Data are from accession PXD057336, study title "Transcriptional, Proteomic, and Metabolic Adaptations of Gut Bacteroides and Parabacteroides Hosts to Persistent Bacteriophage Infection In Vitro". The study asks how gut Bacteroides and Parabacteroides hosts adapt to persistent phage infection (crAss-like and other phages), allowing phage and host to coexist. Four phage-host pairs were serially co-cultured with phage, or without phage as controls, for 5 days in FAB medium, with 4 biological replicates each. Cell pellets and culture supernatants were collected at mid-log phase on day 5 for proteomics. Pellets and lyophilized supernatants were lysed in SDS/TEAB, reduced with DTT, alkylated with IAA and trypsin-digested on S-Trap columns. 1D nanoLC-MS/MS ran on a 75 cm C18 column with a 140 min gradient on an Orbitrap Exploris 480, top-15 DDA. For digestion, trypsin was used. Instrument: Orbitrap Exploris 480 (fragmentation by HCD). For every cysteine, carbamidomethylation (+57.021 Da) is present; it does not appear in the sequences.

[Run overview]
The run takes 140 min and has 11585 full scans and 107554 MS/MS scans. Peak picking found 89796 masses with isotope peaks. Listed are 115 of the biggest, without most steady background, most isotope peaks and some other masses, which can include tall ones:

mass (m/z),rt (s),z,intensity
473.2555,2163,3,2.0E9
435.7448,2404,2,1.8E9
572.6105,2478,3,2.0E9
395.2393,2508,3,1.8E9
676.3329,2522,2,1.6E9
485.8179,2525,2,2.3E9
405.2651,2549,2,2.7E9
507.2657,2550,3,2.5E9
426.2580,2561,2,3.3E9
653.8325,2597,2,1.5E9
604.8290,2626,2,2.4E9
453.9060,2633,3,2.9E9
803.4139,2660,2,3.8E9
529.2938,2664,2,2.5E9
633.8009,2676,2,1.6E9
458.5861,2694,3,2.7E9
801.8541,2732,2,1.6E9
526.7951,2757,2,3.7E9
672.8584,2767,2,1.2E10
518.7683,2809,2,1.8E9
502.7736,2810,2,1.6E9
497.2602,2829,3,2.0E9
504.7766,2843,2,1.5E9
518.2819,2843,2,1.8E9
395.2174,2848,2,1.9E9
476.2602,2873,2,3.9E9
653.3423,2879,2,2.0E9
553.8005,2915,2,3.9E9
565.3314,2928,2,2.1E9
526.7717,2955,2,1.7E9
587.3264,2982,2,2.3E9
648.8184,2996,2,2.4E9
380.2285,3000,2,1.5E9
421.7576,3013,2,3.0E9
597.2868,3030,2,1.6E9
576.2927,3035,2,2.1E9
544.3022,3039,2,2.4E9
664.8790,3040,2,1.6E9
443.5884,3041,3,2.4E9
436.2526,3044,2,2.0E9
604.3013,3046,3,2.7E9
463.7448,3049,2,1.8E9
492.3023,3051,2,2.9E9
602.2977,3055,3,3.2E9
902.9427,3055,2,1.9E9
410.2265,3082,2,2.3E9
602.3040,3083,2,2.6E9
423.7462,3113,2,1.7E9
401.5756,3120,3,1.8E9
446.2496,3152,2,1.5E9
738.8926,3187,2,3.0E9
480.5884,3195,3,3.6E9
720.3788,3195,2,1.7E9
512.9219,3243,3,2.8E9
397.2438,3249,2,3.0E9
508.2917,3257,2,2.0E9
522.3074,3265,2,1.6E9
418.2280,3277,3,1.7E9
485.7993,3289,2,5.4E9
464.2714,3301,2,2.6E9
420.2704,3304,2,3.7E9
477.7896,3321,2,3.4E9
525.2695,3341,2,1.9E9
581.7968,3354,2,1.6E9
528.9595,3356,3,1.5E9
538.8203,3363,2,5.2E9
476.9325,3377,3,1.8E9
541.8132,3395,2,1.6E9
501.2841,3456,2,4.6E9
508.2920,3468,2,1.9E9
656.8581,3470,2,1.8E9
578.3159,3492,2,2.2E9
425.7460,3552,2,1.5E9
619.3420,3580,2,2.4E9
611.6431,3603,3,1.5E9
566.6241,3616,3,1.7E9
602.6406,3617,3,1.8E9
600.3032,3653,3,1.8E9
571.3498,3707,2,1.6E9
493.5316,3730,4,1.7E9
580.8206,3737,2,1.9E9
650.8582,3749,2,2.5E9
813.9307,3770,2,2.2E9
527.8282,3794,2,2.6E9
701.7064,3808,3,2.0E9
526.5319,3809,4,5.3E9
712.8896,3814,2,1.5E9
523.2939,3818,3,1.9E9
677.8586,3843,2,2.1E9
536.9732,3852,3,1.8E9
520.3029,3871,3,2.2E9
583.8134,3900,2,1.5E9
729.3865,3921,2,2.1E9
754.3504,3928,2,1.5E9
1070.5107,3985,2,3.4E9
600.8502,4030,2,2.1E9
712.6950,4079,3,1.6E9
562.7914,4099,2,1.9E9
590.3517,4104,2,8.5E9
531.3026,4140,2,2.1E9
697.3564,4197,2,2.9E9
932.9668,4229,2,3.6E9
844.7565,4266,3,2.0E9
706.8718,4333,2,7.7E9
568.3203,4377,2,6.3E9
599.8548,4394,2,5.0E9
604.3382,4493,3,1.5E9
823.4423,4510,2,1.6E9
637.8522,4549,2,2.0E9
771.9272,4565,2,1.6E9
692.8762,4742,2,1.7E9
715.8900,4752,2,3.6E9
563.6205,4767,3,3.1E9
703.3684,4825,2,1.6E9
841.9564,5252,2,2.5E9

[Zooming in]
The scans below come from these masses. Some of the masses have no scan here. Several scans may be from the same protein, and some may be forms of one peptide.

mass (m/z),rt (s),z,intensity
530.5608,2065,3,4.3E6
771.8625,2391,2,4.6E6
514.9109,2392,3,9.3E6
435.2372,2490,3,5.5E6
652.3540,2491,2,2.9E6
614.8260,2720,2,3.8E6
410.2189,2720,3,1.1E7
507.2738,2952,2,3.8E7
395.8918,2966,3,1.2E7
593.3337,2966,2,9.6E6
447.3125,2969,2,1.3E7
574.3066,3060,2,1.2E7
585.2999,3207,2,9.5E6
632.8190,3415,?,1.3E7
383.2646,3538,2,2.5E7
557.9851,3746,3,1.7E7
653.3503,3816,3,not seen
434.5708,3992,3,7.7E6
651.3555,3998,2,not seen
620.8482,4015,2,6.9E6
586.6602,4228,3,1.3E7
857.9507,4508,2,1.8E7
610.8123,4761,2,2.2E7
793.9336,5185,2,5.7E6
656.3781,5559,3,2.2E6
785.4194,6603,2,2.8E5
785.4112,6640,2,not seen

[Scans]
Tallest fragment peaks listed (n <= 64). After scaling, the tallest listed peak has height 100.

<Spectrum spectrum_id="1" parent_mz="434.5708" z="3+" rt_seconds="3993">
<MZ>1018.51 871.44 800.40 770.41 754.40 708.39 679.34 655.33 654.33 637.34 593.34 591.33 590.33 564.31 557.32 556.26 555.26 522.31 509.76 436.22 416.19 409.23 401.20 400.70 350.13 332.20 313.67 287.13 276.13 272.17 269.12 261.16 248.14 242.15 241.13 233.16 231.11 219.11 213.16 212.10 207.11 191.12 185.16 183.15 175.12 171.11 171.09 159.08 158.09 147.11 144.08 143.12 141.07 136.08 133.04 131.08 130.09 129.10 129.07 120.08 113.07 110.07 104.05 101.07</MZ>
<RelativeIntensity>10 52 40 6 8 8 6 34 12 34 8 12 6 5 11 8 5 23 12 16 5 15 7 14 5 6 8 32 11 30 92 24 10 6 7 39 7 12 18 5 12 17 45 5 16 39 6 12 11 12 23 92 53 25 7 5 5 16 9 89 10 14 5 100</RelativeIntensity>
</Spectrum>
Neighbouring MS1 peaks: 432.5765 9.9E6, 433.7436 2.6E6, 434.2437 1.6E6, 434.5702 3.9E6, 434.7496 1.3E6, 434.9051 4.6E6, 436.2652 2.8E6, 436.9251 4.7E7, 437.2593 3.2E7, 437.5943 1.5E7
ID: AVLFAYDIHPR 0.99
From: Alpha-galactosidase (rafA_2, A0A6N2VG11, Bacteroides intestinalis)
Identified fragments: 110.07 (imm(H)), 120.08 (imm(F)), 136.08 (imm(Y)), 143.12 (a2), 158.09 (y1-NH3), 171.11 (b2), 175.12 (y1), 185.16 (internal VL-CO), 191.12 (internal FA-CO), 213.16 (internal VL), 219.11 (internal FA), 233.16 (internal LF-CO), 261.16 (internal LF), 272.17 (y2), 332.20 (internal LFA), 350.13 (internal AYD), 400.70 (y6++), 409.23 (y3), 436.22 (y7++), 509.76 (y8++), 522.31 (y4), 637.34 (y5), 800.40 (y6), 871.44 (y7), 1018.51 (y8)

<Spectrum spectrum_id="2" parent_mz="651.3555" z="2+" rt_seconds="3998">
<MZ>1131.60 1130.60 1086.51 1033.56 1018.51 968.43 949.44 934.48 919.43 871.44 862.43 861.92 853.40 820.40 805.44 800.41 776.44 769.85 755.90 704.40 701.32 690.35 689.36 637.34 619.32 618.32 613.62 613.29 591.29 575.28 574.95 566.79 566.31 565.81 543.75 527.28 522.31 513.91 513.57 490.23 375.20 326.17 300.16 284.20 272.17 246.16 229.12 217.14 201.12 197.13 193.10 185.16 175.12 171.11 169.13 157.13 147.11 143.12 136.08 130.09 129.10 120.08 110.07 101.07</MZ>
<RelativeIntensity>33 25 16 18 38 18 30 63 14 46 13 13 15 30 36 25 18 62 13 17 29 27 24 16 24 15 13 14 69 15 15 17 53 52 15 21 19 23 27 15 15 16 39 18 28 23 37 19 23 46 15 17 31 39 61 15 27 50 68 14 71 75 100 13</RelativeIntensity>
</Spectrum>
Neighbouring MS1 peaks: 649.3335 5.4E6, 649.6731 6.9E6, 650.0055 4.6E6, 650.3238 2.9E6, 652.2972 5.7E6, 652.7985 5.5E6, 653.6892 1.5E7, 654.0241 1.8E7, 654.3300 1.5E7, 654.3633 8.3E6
Same neutral mass as scan 1, in a different charge state and at about the same time. The peaks in common include scan 1's b2, y1, y2, y4, y5, y6, y7 and y8.
ID: AVLFAYDIHPR 0.99
From: Alpha-galactosidase (rafA_2, A0A6N2VG11, Bacteroides intestinalis)
Identified fragments: 110.07 (imm(H)), 120.08 (imm(F)), 136.08 (imm(Y)), 143.12 (a2), 171.11 (b2), 175.12 (y1), 272.17 (y2), 284.20 (b3), 522.31 (y4), 566.31 (y9++), 619.32 (y5-H2O), 637.34 (y5), 800.41 (y6), 871.44 (y7), 1018.51 (y8), 1131.60 (y9)
Probable second peptide in the scan: AVPVETIVETSR, 2+, precursor 650.86. Ions: 704.40 (y6), 805.44 (y7), 934.48 (y8), 1033.56 (y9), 1130.60 (y10)

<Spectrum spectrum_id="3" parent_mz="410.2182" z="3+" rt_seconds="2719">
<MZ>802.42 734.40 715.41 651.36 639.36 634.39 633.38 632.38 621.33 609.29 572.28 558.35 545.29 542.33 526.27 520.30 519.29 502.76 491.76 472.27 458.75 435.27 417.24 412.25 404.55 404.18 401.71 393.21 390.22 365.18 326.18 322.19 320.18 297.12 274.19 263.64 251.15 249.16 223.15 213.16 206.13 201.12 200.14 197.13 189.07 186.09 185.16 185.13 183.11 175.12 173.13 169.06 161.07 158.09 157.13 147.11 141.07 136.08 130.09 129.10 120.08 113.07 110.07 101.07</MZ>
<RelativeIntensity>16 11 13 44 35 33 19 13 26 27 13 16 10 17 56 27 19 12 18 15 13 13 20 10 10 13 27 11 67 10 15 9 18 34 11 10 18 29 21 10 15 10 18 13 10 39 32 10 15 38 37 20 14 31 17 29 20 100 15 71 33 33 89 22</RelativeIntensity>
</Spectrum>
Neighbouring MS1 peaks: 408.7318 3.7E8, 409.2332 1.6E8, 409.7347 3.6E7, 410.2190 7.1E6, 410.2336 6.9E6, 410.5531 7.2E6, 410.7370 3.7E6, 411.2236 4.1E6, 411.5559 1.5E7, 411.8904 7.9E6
ID: QGQLYIDHVR 0.99
From: Alpha-galactosidase (rafA_2, A0A6N2VG11, Bacteroides intestinalis)
Identified fragments: 101.07 (a1), 110.07 (imm(H)), 136.08 (imm(Y)), 158.09 (a2), 169.06 (b2-NH3), 175.12 (y1), 186.09 (b2), 206.13 (y3++), 263.64 (y4++), 274.19 (y2), 297.12 (b3-NH3), 320.18 (y5++), 401.71 (y6++), 404.55 (precursor-NH3+++), 526.27 (y4), 572.28 (b5-H2O), 639.36 (y5), 802.42 (y6)

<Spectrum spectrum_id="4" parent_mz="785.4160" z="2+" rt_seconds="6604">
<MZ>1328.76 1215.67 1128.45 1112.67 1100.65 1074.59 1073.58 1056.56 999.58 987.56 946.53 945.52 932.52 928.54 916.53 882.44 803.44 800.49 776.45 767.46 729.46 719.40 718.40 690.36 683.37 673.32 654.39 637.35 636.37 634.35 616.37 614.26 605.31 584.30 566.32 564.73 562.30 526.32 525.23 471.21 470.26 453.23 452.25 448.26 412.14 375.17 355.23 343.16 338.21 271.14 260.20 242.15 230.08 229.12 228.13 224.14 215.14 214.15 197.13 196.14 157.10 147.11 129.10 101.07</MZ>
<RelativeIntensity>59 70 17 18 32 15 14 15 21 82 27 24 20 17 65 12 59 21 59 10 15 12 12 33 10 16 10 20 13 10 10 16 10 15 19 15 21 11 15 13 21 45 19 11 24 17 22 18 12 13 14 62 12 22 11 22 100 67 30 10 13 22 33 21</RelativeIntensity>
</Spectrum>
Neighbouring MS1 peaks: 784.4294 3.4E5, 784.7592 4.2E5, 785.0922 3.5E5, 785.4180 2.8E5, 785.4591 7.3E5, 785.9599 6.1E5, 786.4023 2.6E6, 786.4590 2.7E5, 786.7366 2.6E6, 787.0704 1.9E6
ID: (pyro)-QANDLIANLPAYVGK 0.90
From: RagB/SusD family nutrient uptake outer membrane protein (DW712_16095, A0A414L634, Bacteroides intestinalis)
Identified fragments: 101.07 (imm(Q)), 129.10 (y1-H2O), 147.11 (y1), 412.14 (b4), 525.23 (b5), 634.35 (y6), 637.35 (y12++), 932.52 (y9)
Probable second peptide in the scan: QLIDLALLQNGMLK, 2+, precursor 785.45. Ions: 242.15 (b2), 260.20 (y2), 355.23 (b3), 448.26 (y4), 470.26 (b4), 562.30 (y5), 690.36 (y6), 767.46 (b7), 803.44 (y7), 916.53 (y8), 987.56 (y9), 1100.65 (y10), 1215.67 (y11), 1328.76 (y12)

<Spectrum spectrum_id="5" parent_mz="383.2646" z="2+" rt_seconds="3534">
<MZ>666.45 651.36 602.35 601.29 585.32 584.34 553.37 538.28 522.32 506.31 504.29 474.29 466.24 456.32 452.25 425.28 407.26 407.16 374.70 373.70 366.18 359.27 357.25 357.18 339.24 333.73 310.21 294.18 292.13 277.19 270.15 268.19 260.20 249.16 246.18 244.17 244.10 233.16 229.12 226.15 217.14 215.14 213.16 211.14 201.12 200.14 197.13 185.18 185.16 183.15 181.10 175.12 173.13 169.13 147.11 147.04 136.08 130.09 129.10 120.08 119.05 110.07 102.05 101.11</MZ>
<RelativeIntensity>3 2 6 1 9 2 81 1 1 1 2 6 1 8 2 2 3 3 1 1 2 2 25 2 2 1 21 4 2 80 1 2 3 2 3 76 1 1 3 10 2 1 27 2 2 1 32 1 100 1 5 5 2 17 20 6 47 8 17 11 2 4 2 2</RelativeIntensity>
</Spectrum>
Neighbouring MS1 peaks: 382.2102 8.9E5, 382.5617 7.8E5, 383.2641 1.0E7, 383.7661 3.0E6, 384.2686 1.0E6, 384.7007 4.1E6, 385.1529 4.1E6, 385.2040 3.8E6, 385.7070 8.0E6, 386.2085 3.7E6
ID: VLPVLPK 0.99
From: Prephenate dehydrogenase (DWX27_21510, A0A3E4KYG8, Bacteroides intestinalis)
Identified fragments: 101.11 (imm(K)), 129.10 (y1-H2O), 130.09 (y1-NH3), 147.11 (y1), 169.13 (internal PV-CO), 183.15 (internal LP-CO), 185.16 (a2), 197.13 (internal PV), 211.14 (internal LP), 213.16 (b2), 226.15 (y2-H2O), 244.17 (y2), 277.19 (y5++), 310.21 (b3), 333.73 (y6++), 339.24 (y3-H2O), 357.25 (y3), 407.26 (internal PVLP), 456.32 (y4), 553.37 (y5), 666.45 (y6)

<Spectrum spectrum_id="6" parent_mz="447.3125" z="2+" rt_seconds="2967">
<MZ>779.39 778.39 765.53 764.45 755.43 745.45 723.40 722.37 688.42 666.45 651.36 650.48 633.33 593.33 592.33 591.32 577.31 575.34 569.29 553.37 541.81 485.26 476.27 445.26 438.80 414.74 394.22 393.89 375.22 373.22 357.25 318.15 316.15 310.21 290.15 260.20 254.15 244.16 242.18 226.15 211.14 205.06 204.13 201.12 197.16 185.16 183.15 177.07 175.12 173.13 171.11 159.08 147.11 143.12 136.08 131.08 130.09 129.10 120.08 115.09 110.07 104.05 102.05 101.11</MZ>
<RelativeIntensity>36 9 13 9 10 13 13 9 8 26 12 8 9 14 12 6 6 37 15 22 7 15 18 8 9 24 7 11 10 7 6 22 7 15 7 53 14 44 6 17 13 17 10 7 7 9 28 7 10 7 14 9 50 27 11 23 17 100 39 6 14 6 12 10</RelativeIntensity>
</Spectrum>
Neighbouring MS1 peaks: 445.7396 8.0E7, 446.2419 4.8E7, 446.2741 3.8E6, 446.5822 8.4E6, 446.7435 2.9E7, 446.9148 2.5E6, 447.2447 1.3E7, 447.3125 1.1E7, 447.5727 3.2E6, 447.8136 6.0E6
Relative to scan 5, the neutral mass is about 128.10 Da heavier. Recurring here: scan 5's y1, y2, y3, y5 and y6.
ID: KVLPVLPK 0.99
From: Prephenate dehydrogenase (DWX27_21510, A0A3E4KYG8, Bacteroides intestinalis)
Identified fragments: 101.11 (a1), 129.10 (y1-H2O), 130.09 (y1-NH3), 147.11 (y1), 211.14 (b2-NH3), 226.15 (y2-H2O), 244.16 (y2), 310.21 (internal VLP), 357.25 (y3), 438.80 (precursor-NH3++), 553.37 (y5), 666.45 (y6)

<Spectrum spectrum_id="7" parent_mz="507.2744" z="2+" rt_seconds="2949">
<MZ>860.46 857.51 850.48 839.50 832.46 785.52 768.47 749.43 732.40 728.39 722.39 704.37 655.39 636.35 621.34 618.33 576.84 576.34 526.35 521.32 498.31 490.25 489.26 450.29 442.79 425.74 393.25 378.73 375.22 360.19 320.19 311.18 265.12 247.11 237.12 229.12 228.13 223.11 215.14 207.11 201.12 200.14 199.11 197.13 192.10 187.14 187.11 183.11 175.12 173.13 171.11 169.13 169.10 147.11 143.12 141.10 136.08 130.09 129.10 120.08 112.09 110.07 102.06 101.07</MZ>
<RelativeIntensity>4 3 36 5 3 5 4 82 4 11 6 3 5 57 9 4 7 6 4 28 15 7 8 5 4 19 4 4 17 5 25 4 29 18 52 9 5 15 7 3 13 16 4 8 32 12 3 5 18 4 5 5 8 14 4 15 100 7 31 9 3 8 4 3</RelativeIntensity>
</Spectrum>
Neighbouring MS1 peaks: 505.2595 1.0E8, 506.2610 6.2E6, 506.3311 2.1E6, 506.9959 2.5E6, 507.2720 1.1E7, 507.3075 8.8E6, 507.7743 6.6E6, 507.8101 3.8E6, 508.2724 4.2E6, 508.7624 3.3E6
ID: YTLDAFRK 0.99
From: Prephenate dehydrogenase (DWX27_21510, A0A3E4KYG8, Bacteroides intestinalis)
Identified fragments: 112.09 (imm(R-NH3)), 120.08 (imm(F)), 129.10 (y1-H2O), 130.09 (y1-NH3), 136.08 (imm(Y)), 147.11 (y1), 187.14 (internal TL-CO), 197.13 (internal TL-H2O), 201.12 (internal LD-CO), 215.14 (internal TL), 229.12 (internal LD), 237.12 (a2), 247.11 (b2-H2O), 265.12 (b2), 360.19 (b3-H2O), 375.22 (y6++), 425.74 (y7++), 450.29 (y3), 521.32 (y4), 618.33 (y5-H2O), 636.35 (y5), 732.40 (y6-NH3), 749.43 (y6), 832.46 (y7-H2O), 850.48 (y7)

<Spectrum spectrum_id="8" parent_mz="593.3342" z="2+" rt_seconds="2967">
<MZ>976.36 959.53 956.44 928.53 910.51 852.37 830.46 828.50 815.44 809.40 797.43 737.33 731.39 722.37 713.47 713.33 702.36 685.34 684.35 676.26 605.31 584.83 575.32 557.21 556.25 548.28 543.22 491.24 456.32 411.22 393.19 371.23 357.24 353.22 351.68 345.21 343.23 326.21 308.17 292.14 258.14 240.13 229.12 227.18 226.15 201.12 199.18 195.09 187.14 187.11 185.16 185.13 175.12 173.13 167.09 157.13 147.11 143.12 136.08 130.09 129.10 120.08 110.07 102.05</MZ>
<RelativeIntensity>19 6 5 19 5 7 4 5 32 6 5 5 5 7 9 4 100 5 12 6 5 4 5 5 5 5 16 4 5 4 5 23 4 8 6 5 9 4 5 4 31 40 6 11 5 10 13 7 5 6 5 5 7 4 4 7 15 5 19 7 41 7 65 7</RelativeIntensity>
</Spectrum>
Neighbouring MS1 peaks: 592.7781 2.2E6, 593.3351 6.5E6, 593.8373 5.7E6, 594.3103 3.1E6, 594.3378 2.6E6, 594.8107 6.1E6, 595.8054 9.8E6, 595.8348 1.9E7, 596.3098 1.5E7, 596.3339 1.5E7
ID: GSILLPGHTYK 0.99
From: RagB/SusD family nutrient uptake outer membrane protein (DW712_16095, A0A414L634, Bacteroides intestinalis)
Identified fragments: 110.07 (imm(H)), 129.10 (y1-H2O), 130.09 (y1-NH3), 136.08 (imm(Y)), 147.11 (y1), 167.09 (internal GH-CO), 173.13 (internal SI-CO), 195.09 (internal GH), 199.18 (internal IL-CO), 201.12 (internal SI), 227.18 (internal IL), 240.13 (b3-H2O), 258.14 (b3), 292.14 (internal PGH), 343.23 (a4), 351.68 (y6++), 353.22 (b4-H2O), 371.23 (b4), 393.19 (internal PGHT), 411.22 (y3), 548.28 (y4), 556.25 (internal PGHTY), 584.83 (precursor-NH3++), 605.31 (y5), 684.35 (y6-H2O), 702.36 (y6), 797.43 (y7-H2O), 815.44 (y7), 910.51 (y8-H2O), 928.53 (y8)

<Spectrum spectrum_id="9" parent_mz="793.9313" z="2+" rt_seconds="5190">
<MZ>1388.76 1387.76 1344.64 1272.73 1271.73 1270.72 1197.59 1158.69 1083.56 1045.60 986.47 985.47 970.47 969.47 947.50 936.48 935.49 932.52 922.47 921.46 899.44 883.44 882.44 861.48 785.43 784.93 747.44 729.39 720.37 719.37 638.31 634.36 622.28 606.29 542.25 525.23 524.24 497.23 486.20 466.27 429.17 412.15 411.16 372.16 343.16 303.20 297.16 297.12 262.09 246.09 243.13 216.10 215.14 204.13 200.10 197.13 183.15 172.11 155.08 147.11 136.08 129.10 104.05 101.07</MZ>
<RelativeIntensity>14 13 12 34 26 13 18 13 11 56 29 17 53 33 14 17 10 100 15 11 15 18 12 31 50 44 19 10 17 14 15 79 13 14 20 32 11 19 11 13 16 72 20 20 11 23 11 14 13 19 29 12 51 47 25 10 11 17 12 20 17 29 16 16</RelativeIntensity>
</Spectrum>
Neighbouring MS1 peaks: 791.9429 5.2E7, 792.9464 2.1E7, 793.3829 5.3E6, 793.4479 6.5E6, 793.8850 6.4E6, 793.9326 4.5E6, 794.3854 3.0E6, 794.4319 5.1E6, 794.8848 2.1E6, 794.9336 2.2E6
Relative to scan 4, this peptide measures about 17.03 Da heavier. Shared peaks include scan 4's y1, y6 and y9. Moved by the same mass: scan 4's b4 to 429.17, b5 to 542.25.
ID: QANDLIANLPAYVGK 0.99
From: RagB/SusD family nutrient uptake outer membrane protein (DW712_16095, A0A414L634, Bacteroides intestinalis)
Identified fragments: 101.07 (a1), 129.10 (y1-H2O), 136.08 (imm(Y)), 147.11 (y1), 172.11 (a2), 200.10 (b2), 204.13 (y2), 297.12 (b3-NH3), 303.20 (y3), 343.16 (internal NDL), 411.16 (b4-H2O), 412.15 (b4-NH3), 429.17 (b4), 466.27 (y4), 524.24 (b5-H2O), 525.23 (b5-NH3), 542.25 (b5), 634.36 (y6), 638.31 (b6-NH3), 747.44 (y7), 784.93 (precursor-H2O++), 785.43 (precursor-H2O++ iso1), 861.48 (y8), 932.52 (y9), 935.49 (b9-H2O), 936.48 (b9-NH3), 1045.60 (y10), 1158.69 (y11), 1387.76 (y13), 1388.76 (y13 iso1)
Probable second peptide in the scan: EIM(ox)NLSYLAEQMK, 2+, precursor 793.38. Ions: 243.13 (b2), 606.29 (y5), 719.37 (y6), 882.44 (y7), 969.47 (y8)

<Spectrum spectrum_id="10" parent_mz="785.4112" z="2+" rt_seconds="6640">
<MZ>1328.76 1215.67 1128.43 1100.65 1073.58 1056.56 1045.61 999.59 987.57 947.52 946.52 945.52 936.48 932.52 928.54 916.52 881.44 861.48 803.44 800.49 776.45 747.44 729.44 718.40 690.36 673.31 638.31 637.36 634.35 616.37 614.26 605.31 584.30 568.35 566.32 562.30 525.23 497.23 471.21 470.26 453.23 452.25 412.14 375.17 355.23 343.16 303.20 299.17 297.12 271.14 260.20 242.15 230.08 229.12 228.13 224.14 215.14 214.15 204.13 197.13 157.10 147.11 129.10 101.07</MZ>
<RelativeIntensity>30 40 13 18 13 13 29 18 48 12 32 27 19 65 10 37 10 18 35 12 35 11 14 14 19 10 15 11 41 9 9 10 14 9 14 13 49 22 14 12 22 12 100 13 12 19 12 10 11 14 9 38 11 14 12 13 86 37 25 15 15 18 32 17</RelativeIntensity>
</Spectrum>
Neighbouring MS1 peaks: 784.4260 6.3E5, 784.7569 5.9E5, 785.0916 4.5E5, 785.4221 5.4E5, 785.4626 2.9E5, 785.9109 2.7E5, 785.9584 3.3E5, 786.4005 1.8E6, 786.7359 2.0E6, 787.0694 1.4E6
The same precursor as scan 4. The peaks in common include that scan's b4, b5, y1, y6, y9 and y12++.
ID: (pyro)-QANDLIANLPAYVGK 0.90
From: RagB/SusD family nutrient uptake outer membrane protein (DW712_16095, A0A414L634, Bacteroides intestinalis)
Identified fragments: 101.07 (imm(Q)), 129.10 (y1-H2O), 147.11 (y1), 204.13 (y2), 297.12 (b3), 299.17 (internal IAN), 303.20 (y3), 343.16 (internal NDL), 412.14 (b4), 497.23 (a5), 525.23 (b5), 634.35 (y6), 637.36 (y12++), 638.31 (b6), 747.44 (y7), 861.48 (y8), 932.52 (y9), 936.48 (b9), 1045.61 (y10)
Probable second peptide in the scan: QLIDLALLQNGMLK, 2+, precursor 785.45. Ions: 242.15 (b2), 260.20 (y2), 355.23 (b3), 470.26 (b4), 562.30 (y5), 690.36 (y6), 803.44 (y7), 916.52 (y8), 987.57 (y9), 1100.65 (y10), 1215.67 (y11), 1328.76 (y12)

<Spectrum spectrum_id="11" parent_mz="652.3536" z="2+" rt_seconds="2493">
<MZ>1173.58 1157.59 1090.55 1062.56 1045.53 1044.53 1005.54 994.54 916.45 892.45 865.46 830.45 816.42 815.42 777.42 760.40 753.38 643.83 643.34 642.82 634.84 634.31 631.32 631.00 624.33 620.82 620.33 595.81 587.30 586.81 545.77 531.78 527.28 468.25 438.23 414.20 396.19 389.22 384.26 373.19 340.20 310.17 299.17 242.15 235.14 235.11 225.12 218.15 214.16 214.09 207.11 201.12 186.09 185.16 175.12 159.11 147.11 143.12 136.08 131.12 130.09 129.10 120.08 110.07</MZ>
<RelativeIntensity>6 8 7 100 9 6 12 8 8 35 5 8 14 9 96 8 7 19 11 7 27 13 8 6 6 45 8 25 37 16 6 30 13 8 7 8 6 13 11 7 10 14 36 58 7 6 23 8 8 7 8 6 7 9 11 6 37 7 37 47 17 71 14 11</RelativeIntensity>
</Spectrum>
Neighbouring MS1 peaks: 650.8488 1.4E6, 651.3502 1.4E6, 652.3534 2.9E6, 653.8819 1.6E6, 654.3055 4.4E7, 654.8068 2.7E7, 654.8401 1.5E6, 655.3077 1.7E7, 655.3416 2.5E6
ID: LQGLDPNKQYK 0.99
From: Alpha-galactosidase (rafA_2, A0A6N2VG11, Bacteroides intestinalis)
Identified fragments: 129.10 (y1-H2O), 130.09 (y1-NH3), 136.08 (imm(Y)), 147.11 (y1), 186.09 (internal QG), 214.16 (a2), 225.12 (b2-NH3), 242.15 (b2), 299.17 (b3), 310.17 (y2), 340.20 (internal PNK), 389.22 (y6++), 414.20 (internal QGLD), 438.23 (y3), 468.25 (internal PNKQ), 527.28 (b5), 531.78 (y9++), 586.81 (y10-H2O++), 587.30 (y10-NH3++), 595.81 (y10++), 631.32 (internal PNKQY), 643.34 (precursor-H2O++), 643.83 (precursor-NH3++), 760.40 (y6-NH3), 777.42 (y6), 892.45 (y7), 994.54 (b9), 1005.54 (y8), 1044.53 (y9-H2O), 1045.53 (y9-NH3), 1062.56 (y9), 1157.59 (b10), 1173.58 (y10-NH3)

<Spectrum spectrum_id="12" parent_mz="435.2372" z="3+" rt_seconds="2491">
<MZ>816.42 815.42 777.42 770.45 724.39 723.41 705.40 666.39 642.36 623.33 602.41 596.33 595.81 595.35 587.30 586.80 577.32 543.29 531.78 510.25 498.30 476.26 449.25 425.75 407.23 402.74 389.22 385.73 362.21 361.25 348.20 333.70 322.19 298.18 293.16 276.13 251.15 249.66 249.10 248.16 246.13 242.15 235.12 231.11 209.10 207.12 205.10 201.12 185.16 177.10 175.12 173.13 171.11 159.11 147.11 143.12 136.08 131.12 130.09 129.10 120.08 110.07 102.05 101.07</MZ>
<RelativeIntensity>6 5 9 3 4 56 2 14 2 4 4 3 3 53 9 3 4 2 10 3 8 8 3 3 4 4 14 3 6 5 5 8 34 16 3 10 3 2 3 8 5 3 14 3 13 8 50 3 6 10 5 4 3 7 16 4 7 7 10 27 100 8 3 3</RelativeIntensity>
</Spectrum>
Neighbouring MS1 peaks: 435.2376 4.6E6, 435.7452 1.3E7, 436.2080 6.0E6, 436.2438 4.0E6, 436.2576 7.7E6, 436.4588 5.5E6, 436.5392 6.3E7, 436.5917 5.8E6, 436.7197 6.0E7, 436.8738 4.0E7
The same neutral mass as scan 11, at another charge and at about the same time. Recurring here: that scan's b2, y1, y6, y6++, y9++ and y10++.
ID: LQGLDPNKQYK 0.90
From: Alpha-galactosidase (rafA_2, A0A6N2VG11, Bacteroides intestinalis)
Identified fragments: 101.07 (imm(Q)), 129.10 (y1-H2O), 130.09 (y1-NH3), 136.08 (imm(Y)), 147.11 (y1), 242.15 (b2), 389.22 (y6++), 531.78 (y9++), 586.80 (y10-H2O++), 587.30 (y10-NH3++), 595.81 (y10++), 777.42 (y6)
Probable second peptide in the scan: FGAPHITK, 2+, precursor 435.74. Ions: 205.10 (b2), 248.16 (y2), 276.13 (b3), 361.25 (y3), 498.30 (y4), 510.25 (b5), 595.35 (y5), 623.33 (b6), 666.39 (y6), 723.41 (y7)

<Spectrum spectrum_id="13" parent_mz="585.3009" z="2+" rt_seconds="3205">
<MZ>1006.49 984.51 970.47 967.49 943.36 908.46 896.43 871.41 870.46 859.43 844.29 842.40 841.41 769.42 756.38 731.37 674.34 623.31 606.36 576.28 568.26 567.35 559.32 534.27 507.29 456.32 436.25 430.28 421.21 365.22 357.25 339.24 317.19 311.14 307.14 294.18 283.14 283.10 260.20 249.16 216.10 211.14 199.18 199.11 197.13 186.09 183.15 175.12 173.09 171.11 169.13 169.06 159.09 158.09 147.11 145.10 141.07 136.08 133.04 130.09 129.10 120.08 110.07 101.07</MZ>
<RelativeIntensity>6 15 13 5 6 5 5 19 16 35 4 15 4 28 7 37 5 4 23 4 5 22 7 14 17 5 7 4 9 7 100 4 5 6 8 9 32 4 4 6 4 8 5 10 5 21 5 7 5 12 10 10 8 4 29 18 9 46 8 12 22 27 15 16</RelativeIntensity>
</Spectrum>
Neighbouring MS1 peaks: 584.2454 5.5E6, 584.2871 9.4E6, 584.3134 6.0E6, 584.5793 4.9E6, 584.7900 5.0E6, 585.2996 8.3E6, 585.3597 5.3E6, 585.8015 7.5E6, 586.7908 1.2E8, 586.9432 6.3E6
ID: ANNTYVAAAFK 0.99
From: RagB/SusD family nutrient uptake outer membrane protein (DW712_16095, A0A414L634, Bacteroides intestinalis)
Identified fragments: 120.08 (imm(F)), 129.10 (y1-H2O), 130.09 (y1-NH3), 136.08 (imm(Y)), 147.11 (y1), 158.09 (a2), 169.06 (b2-NH3), 186.09 (b2), 283.10 (b3-NH3), 294.18 (y2), 365.22 (y3), 436.25 (y4), 507.29 (y5), 606.36 (y6), 769.42 (y7), 870.46 (y8), 967.49 (y9-NH3), 984.51 (y9)
Probable second peptide in the scan: YFQGDELAAR, 2+, precursor 585.28. Ions: 175.12 (y1), 311.14 (b2), 317.19 (y3), 430.28 (y4), 731.37 (y7), 859.43 (y8), 1006.49 (y9)

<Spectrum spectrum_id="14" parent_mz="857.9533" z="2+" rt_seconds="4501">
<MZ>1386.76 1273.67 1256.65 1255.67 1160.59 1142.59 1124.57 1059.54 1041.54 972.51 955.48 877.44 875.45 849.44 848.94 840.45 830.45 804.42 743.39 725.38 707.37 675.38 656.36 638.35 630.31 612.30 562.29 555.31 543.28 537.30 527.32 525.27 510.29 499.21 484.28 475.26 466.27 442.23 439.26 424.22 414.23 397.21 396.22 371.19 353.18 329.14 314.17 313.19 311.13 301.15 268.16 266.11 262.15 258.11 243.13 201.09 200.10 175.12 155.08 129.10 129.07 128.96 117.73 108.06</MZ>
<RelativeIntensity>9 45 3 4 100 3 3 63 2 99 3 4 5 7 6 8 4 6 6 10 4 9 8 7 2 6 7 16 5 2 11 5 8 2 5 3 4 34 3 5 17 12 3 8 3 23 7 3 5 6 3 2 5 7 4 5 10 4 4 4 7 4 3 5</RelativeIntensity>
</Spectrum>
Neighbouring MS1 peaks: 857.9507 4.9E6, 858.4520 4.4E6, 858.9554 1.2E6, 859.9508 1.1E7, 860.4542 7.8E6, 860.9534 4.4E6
ID: AGAELLTSPAELSNVSR 0.99
From: RagB/SusD family nutrient uptake outer membrane protein (DW712_16095, A0A414L634, Bacteroides intestinalis)
Identified fragments: 129.07 (b2), 175.12 (y1), 200.10 (b3), 201.09 (internal AE), 243.13 (internal EL), 258.11 (internal GAE), 262.15 (y2), 301.15 (a4), 311.13 (b4-H2O), 314.17 (internal AEL), 329.14 (b4), 371.19 (internal GAEL), 414.23 (a5), 424.22 (b5-H2O), 442.23 (b5), 475.26 (y4), 527.32 (a6), 537.30 (b6-H2O), 555.31 (b6), 562.29 (y5), 612.30 (internal PAELSN), 638.35 (b7-H2O), 656.36 (b7), 675.38 (y6), 725.38 (b8-H2O), 743.39 (b8), 804.42 (y7), 840.45 (b9), 848.94 (precursor-H2O++), 849.44 (precursor-NH3++), 875.45 (y8), 955.48 (y9-NH3), 972.51 (y9), 1041.54 (y10-H2O), 1059.54 (y10), 1142.59 (y11-H2O), 1160.59 (y11), 1255.67 (y12-H2O), 1256.65 (y12-NH3), 1273.67 (y12), 1386.76 (y13)

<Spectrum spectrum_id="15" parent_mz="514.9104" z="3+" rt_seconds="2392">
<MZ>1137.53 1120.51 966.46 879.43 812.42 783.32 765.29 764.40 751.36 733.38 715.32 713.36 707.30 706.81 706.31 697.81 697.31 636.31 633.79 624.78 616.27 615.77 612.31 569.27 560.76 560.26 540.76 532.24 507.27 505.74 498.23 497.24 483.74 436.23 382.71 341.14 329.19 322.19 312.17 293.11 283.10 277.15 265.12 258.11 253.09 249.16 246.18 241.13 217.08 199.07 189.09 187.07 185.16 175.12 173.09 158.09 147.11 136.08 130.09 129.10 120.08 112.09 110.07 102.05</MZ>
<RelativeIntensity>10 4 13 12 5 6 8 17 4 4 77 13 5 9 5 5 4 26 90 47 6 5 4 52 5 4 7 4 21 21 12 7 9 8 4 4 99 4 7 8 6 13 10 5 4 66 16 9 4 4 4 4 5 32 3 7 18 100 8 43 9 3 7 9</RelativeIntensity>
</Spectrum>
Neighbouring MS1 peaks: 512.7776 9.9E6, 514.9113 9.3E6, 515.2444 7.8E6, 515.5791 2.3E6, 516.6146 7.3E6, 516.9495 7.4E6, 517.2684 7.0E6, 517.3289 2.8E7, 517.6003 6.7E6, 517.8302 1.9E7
ID: LYEGNSDKEANFR 0.99
From: RagB/SusD family nutrient uptake outer membrane protein (DW712_16095, A0A414L634, Bacteroides intestinalis)
Identified fragments: 102.05 (imm(E)), 112.09 (imm(R-NH3)), 120.08 (imm(F)), 136.08 (imm(Y)), 158.09 (y1-NH3), 175.12 (y1), 187.07 (internal EG), 249.16 (a2), 265.12 (internal YE-CO), 277.15 (b2), 293.11 (internal YE), 322.19 (y2), 382.71 (y6++), 436.23 (y3), 483.74 (y8++), 507.27 (y4), 532.24 (y9-NH3++), 540.76 (y9++), 560.26 (y10-H2O++), 560.76 (y10-NH3++), 569.27 (y10++), 624.78 (y11-H2O++), 633.79 (y11++), 636.31 (y5), 706.31 (y12-H2O++), 706.81 (y12-NH3++), 715.32 (y12++), 764.40 (y6), 879.43 (y7), 966.46 (y8), 1120.51 (y10-NH3), 1137.53 (y10)

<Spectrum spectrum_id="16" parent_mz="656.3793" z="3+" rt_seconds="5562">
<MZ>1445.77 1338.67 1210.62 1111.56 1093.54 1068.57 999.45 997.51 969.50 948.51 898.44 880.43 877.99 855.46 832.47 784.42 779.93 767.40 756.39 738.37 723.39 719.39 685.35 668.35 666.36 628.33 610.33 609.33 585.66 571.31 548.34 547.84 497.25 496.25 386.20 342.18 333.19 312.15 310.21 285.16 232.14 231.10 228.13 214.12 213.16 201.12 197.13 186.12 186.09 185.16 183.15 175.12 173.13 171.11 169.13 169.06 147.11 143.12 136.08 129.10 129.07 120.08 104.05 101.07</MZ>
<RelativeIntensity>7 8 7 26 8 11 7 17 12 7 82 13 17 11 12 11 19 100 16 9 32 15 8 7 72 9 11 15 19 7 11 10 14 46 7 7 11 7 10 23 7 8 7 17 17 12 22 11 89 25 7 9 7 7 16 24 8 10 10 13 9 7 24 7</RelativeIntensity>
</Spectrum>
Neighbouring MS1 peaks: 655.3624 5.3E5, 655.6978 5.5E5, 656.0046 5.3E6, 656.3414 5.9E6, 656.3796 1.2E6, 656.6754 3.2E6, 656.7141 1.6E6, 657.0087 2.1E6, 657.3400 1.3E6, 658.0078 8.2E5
Against scan 5, this peptide measures about 1201.60 Da heavier. Shared peaks include scan 5's b2, b3 and y1. Moved by the same mass, divided by the ion's charge: that scan's y2 to 1445.77 (y13 here), y5++ to 877.99 (y16++ here).
ID: VLPVLPKDCIISDIASVK 0.90
From: Prephenate dehydrogenase (DWX27_21510, A0A3E4KYG8, Bacteroides intestinalis)
Identified fragments: 129.10 (y1-H2O), 147.11 (y1), 185.16 (a2), 213.16 (b2), 310.21 (b3), 585.66 (y16+++), 666.36 (y12-NH3++), 719.39 (y7), 723.39 (y13++), 779.93 (y14++), 832.47 (y8), 877.99 (y16++), 1445.77 (y13)
Probable second peptide in the scan: GQVTELGAVNVMTGIYTGR, 3+, precursor 656.01. Ions: 175.12 (y1), 186.09 (b2), 232.14 (y2), 285.16 (b3), 333.19 (y3), 496.25 (y4), 609.33 (y5), 628.33 (b6), 685.35 (b7), 756.39 (b8), 767.40 (y7), 855.46 (b9), 898.44 (y8), 969.50 (b10), 997.51 (y9), 1068.57 (b11), 1111.56 (y10), 1210.62 (y11)

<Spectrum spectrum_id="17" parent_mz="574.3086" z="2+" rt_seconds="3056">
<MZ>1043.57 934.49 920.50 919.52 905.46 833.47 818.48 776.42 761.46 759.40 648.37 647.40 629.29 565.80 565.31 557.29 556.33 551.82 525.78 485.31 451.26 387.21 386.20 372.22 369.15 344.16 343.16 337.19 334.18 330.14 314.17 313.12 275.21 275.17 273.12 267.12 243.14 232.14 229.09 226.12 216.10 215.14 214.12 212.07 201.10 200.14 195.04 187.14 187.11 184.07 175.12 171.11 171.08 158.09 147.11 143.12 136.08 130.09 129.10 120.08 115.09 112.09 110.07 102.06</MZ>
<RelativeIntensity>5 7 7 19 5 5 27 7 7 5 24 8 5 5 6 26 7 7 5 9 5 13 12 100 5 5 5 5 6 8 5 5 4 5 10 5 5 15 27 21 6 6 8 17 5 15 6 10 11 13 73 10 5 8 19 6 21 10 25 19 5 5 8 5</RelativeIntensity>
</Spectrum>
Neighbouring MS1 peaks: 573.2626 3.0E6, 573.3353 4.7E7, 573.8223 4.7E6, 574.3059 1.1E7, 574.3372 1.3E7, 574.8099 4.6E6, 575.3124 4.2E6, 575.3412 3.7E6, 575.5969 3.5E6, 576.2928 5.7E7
ID: NNTGIYIPQK 0.99
From: RagB/SusD family nutrient uptake outer membrane protein (DW712_16095, A0A414L634, Bacteroides intestinalis)
Identified fragments: 129.10 (y1-H2O), 130.09 (y1-NH3), 136.08 (imm(Y)), 143.12 (internal GI-CO), 147.11 (y1), 171.11 (internal GI), 212.07 (b2-NH3), 216.10 (internal NT), 226.12 (internal PQ), 229.09 (b2), 273.12 (internal NTG), 275.17 (y2), 313.12 (b3-NH3), 330.14 (b3), 334.18 (internal GIY), 369.15 (b4-H2O), 372.22 (y3), 386.20 (internal NTGI), 451.26 (y8-H2O++), 485.31 (y4), 565.80 (precursor-NH3++), 648.37 (y5), 761.46 (y6), 818.48 (y7), 919.52 (y8)

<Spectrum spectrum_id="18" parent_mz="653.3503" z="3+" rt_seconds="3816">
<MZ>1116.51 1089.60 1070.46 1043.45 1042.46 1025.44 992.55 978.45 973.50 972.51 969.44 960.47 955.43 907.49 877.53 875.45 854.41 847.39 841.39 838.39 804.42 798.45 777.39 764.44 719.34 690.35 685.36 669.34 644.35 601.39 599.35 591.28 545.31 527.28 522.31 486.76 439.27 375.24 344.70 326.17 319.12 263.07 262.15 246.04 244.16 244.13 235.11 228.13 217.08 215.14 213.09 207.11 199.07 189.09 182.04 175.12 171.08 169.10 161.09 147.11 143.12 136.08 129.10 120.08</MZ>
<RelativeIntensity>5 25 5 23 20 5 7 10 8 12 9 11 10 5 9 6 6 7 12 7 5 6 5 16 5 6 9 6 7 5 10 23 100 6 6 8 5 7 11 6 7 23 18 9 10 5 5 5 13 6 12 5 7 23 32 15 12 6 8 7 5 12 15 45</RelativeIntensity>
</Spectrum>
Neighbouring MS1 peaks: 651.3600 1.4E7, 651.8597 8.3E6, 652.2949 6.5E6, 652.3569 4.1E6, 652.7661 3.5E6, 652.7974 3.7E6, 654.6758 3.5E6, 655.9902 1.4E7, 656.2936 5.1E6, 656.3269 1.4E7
Relative to scan 14, this peptide measures about 243.14 Da heavier. The peaks in common include scan 14's y1, y2, y7, y8 and y9. Shifted by that mass: scan 14's b5 to 685.36 (b7 here), b6 to 798.45 (b8 here).
ID: SRAGAELLTSPAELSNVSR 0.90
From: RagB/SusD family nutrient uptake outer membrane protein (DW712_16095, A0A414L634, Bacteroides intestinalis)
Identified fragments: 175.12 (y1), 262.15 (y2), 486.76 (y9++), 685.36 (b7), 798.45 (b8), 804.42 (y7), 875.45 (y8), 972.51 (y9)
Probable second peptide in the scan: DM(ox)SNGDM(ox)FLSR, 2+, precursor 652.76. Ions: 263.07 (b2), 375.24 (y3), 669.34 (y5), 841.39 (y7), 955.43 (y8), 1042.46 (y9)

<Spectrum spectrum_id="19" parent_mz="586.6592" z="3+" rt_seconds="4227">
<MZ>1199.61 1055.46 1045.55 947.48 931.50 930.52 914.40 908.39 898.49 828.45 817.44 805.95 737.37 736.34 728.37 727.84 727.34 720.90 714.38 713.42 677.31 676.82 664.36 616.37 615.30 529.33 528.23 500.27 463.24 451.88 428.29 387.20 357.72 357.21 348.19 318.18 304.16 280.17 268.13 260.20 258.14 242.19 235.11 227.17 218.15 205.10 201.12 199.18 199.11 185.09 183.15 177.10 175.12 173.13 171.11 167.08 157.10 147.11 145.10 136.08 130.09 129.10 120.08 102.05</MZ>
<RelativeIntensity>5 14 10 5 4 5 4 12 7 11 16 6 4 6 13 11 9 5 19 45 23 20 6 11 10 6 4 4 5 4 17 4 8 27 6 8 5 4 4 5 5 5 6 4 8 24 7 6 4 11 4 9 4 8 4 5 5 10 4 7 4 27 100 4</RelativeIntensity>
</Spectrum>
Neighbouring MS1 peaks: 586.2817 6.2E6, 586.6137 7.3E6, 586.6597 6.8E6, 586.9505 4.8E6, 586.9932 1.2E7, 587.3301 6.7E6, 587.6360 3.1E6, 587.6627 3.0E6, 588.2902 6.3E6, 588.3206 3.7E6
ID: FGIIKEEIDPSTPIAK 0.99
From: RagB/SusD family nutrient uptake outer membrane protein (DW712_16095, A0A414L634, Bacteroides intestinalis)
Identified fragments: 102.05 (imm(E)), 120.08 (imm(F)), 129.10 (y1-H2O), 130.09 (y1-NH3), 147.11 (y1), 157.10 (internal PS-CO), 167.08 (internal PS-H2O), 171.11 (internal GI), 177.10 (a2), 185.09 (internal PS), 199.11 (internal TP), 199.18 (internal II-CO), 201.12 (y2-NH3), 205.10 (b2), 218.15 (y2), 227.17 (internal II), 242.19 (internal IK), 258.14 (internal KE), 318.18 (b3), 357.21 (y7++), 428.29 (y4), 500.27 (internal IKEE), 529.33 (y5), 664.36 (y12++), 713.42 (y7), 714.38 (b13++), 720.90 (y13++), 805.95 (y15++), 817.44 (b7), 828.45 (y8), 1045.55 (b9), 1199.61 (y11)
Probable second peptide in the scan: FGVTPSIFGDASDCRK, 3+, precursor 586.28. Ions: 304.16 (b3), 463.24 (y3), 736.34 (y6), 908.39 (y8), 1055.46 (y9)

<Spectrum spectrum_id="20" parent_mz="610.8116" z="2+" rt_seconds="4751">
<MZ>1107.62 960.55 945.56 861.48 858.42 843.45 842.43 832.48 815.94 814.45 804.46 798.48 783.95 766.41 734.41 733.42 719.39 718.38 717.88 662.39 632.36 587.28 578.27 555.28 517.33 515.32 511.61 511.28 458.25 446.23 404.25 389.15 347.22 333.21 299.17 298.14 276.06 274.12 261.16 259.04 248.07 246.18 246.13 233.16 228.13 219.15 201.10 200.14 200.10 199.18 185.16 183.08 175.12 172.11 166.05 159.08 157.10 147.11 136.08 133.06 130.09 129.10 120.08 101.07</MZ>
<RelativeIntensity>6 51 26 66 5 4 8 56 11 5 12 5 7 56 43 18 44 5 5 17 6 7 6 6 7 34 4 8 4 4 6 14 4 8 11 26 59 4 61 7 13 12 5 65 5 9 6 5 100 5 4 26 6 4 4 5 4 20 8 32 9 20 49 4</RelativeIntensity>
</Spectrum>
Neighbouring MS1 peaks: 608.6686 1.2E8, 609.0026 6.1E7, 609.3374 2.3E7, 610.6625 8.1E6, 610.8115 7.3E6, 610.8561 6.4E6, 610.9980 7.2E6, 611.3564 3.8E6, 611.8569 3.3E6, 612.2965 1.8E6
Compared with scan 16, the neutral mass is about 746.51 Da lighter. Recurring here: scan 16's y1, y7 and y8.
ID: DCIISDIASVK 0.99
From: Prephenate dehydrogenase (DWX27_21510, A0A3E4KYG8, Bacteroides intestinalis)
Identified fragments: 129.10 (y1-H2O), 130.09 (y1-NH3), 147.11 (y1), 246.18 (y2), 248.07 (a2), 276.06 (b2), 333.21 (y3), 389.15 (b3), 404.25 (y4), 517.33 (y5), 632.36 (y6), 719.39 (y7), 832.48 (y8), 945.56 (y9)
Probable second peptide in the scan: IFVGAAFPATVK, 2+, precursor 610.85. Ions: 261.16 (b2), 515.32 (y5), 662.39 (y6), 733.42 (y7), 804.46 (y8), 861.48 (y9), 960.55 (y10), 1107.62 (y11)

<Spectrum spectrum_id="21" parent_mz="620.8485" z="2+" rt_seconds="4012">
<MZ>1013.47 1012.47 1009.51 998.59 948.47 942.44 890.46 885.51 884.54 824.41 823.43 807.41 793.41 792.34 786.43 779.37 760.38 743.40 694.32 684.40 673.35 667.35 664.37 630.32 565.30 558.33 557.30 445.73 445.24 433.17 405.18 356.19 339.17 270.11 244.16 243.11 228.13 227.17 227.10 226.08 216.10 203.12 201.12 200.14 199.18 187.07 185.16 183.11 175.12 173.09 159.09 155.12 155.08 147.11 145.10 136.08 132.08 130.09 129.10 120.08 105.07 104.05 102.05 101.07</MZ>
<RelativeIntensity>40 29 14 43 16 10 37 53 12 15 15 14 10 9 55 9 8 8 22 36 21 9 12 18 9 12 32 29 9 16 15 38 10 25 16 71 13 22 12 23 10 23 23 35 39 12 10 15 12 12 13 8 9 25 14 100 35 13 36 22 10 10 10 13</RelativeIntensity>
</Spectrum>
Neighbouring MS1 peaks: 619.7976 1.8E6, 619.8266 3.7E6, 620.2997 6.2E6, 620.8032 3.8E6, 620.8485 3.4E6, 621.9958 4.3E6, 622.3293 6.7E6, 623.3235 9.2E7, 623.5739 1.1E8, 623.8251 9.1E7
ID: NQLVLDLSNPK 0.99
From: Alpha-galactosidase (rafA_2, A0A6N2VG11, Bacteroides intestinalis)
Identified fragments: 101.07 (imm(Q)), 129.10 (y1-H2O), 130.09 (y1-NH3), 147.11 (y1), 226.08 (b2-NH3), 243.11 (b2), 244.16 (y2), 339.17 (b3-NH3), 356.19 (b3), 445.24 (y4), 558.33 (y5), 673.35 (y6), 786.43 (y7), 885.51 (y8), 998.59 (y9)

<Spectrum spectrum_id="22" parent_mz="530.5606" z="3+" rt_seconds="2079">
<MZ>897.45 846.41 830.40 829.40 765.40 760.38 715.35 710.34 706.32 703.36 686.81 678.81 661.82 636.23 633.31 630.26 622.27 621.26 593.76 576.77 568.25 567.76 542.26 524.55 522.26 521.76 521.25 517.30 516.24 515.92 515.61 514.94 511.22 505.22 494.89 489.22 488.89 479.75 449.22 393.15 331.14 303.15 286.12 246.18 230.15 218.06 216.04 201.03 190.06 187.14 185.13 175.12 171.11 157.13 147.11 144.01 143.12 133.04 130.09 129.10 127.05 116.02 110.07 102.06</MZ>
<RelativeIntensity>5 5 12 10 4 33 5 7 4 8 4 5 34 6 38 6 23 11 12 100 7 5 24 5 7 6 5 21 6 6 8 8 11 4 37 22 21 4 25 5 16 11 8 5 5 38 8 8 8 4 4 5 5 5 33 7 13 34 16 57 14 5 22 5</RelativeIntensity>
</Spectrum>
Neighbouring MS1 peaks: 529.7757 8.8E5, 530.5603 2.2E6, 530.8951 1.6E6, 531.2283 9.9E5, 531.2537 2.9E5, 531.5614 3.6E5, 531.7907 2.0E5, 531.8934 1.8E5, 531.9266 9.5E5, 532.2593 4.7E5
ID: no peptide assigned

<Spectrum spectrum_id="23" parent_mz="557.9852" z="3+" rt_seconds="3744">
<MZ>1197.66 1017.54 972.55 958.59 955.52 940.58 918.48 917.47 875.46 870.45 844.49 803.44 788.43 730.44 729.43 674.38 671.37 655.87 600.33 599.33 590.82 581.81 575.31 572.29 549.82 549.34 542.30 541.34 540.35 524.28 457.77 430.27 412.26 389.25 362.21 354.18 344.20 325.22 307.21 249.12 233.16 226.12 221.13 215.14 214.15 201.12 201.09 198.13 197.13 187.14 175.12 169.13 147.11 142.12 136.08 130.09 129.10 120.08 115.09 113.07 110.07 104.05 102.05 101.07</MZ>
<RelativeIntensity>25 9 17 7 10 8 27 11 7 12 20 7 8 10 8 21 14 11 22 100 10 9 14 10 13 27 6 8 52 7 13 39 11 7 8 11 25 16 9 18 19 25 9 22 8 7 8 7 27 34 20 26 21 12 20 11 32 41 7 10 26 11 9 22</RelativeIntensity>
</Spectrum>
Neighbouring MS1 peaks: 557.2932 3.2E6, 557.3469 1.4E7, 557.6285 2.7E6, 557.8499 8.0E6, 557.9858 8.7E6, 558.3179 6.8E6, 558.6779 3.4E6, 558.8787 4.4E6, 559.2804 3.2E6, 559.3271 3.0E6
ID: ITFIPQQGIVADNKK 0.99
From: Uncharacterized protein (DWX27_16655, A0AAQ0LL04, Bacteroides intestinalis)
Identified fragments: 101.07 (imm(Q)), 120.08 (imm(F)), 129.10 (y1-H2O), 130.09 (y1-NH3), 147.11 (y1), 187.14 (a2), 197.13 (b2-H2O), 215.14 (b2), 344.20 (b3-H2O), 354.18 (internal PQQ), 362.21 (b3), 389.25 (y3), 524.28 (internal PQQGI), 542.30 (y10-NH3++), 575.31 (y5), 590.82 (y11-NH3++), 599.33 (y11++), 655.87 (y12++), 674.38 (y6), 844.49 (y8), 955.52 (y9-NH3), 972.55 (y9), 1197.66 (y11)

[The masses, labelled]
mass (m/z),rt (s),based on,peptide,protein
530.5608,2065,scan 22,unknown,-
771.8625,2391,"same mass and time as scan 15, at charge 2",LYEGNSDKEANFR,RagB/SusD family nutrient uptake outer membrane protein (A0A414L634)
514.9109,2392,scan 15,LYEGNSDKEANFR,RagB/SusD family nutrient uptake outer membrane protein (A0A414L634)
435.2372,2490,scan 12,LQGLDPNKQYK,Alpha-galactosidase (A0A6N2VG11)
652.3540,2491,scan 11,LQGLDPNKQYK,Alpha-galactosidase (A0A6N2VG11)
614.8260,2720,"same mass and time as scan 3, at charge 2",QGQLYIDHVR,Alpha-galactosidase (A0A6N2VG11)
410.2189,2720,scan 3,QGQLYIDHVR,Alpha-galactosidase (A0A6N2VG11)
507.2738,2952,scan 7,YTLDAFRK,Prephenate dehydrogenase (A0A3E4KYG8)
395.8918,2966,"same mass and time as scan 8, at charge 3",GSILLPGHTYK,RagB/SusD family nutrient uptake outer membrane protein (A0A414L634)
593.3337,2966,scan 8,GSILLPGHTYK,RagB/SusD family nutrient uptake outer membrane protein (A0A414L634)
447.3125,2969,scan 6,KVLPVLPK,Prephenate dehydrogenase (A0A3E4KYG8)
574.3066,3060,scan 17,NNTGIYIPQK,RagB/SusD family nutrient uptake outer membrane protein (A0A414L634)
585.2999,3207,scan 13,ANNTYVAAAFK,RagB/SusD family nutrient uptake outer membrane protein (A0A414L634)
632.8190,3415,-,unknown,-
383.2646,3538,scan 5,VLPVLPK,Prephenate dehydrogenase (A0A3E4KYG8)
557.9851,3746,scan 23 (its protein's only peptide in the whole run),ITFIPQQGIVADNKK,Uncharacterized protein (A0AAQ0LL04) (rests on one peptide)
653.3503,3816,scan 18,SRAGAELLTSPAELSNVSR,RagB/SusD family nutrient uptake outer membrane protein (A0A414L634)
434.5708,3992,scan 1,AVLFAYDIHPR,Alpha-galactosidase (A0A6N2VG11)
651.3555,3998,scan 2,AVLFAYDIHPR,Alpha-galactosidase (A0A6N2VG11)
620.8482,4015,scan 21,NQLVLDLSNPK,Alpha-galactosidase (A0A6N2VG11)
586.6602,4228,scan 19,FGIIKEEIDPSTPIAK,RagB/SusD family nutrient uptake outer membrane protein (A0A414L634)
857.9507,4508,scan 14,AGAELLTSPAELSNVSR,RagB/SusD family nutrient uptake outer membrane protein (A0A414L634)
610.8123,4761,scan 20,DCIISDIASVK,Prephenate dehydrogenase (A0A3E4KYG8)
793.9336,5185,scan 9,QANDLIANLPAYVGK,RagB/SusD family nutrient uptake outer membrane protein (A0A414L634)
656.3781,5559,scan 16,VLPVLPKDCIISDIASVK,Prephenate dehydrogenase (A0A3E4KYG8)
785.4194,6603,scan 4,(pyro)-QANDLIANLPAYVGK,RagB/SusD family nutrient uptake outer membrane protein (A0A414L634)
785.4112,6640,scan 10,(pyro)-QANDLIANLPAYVGK,RagB/SusD family nutrient uptake outer membrane protein (A0A414L634)

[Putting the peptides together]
- Scans 1, 2, 3, 11, 12 and 21: 4 peptides of Alpha-galactosidase (rafA_2, A0A6N2VG11, Bacteroides intestinalis). These scans cover residues 438-448, 490-499, 650-660 and 670-680 of its 729 residues.
- Scans 4, 8, 9, 10, 13, 14, 15, 17, 18 and 19: 8 peptides of RagB/SusD family nutrient uptake outer membrane protein (DW712_16095, A0A414L634, Bacteroides intestinalis). These scans cover residues 89-98, 110-124, 203-213, 270-282, 376-386, 394-409 and 541-559 of its 681 residues.
- Scans 5, 6, 7, 16 and 20: 5 peptides of Prephenate dehydrogenase (DWX27_21510, A0A3E4KYG8, Bacteroides intestinalis). These scans cover residues 66-91 of its 257 residues.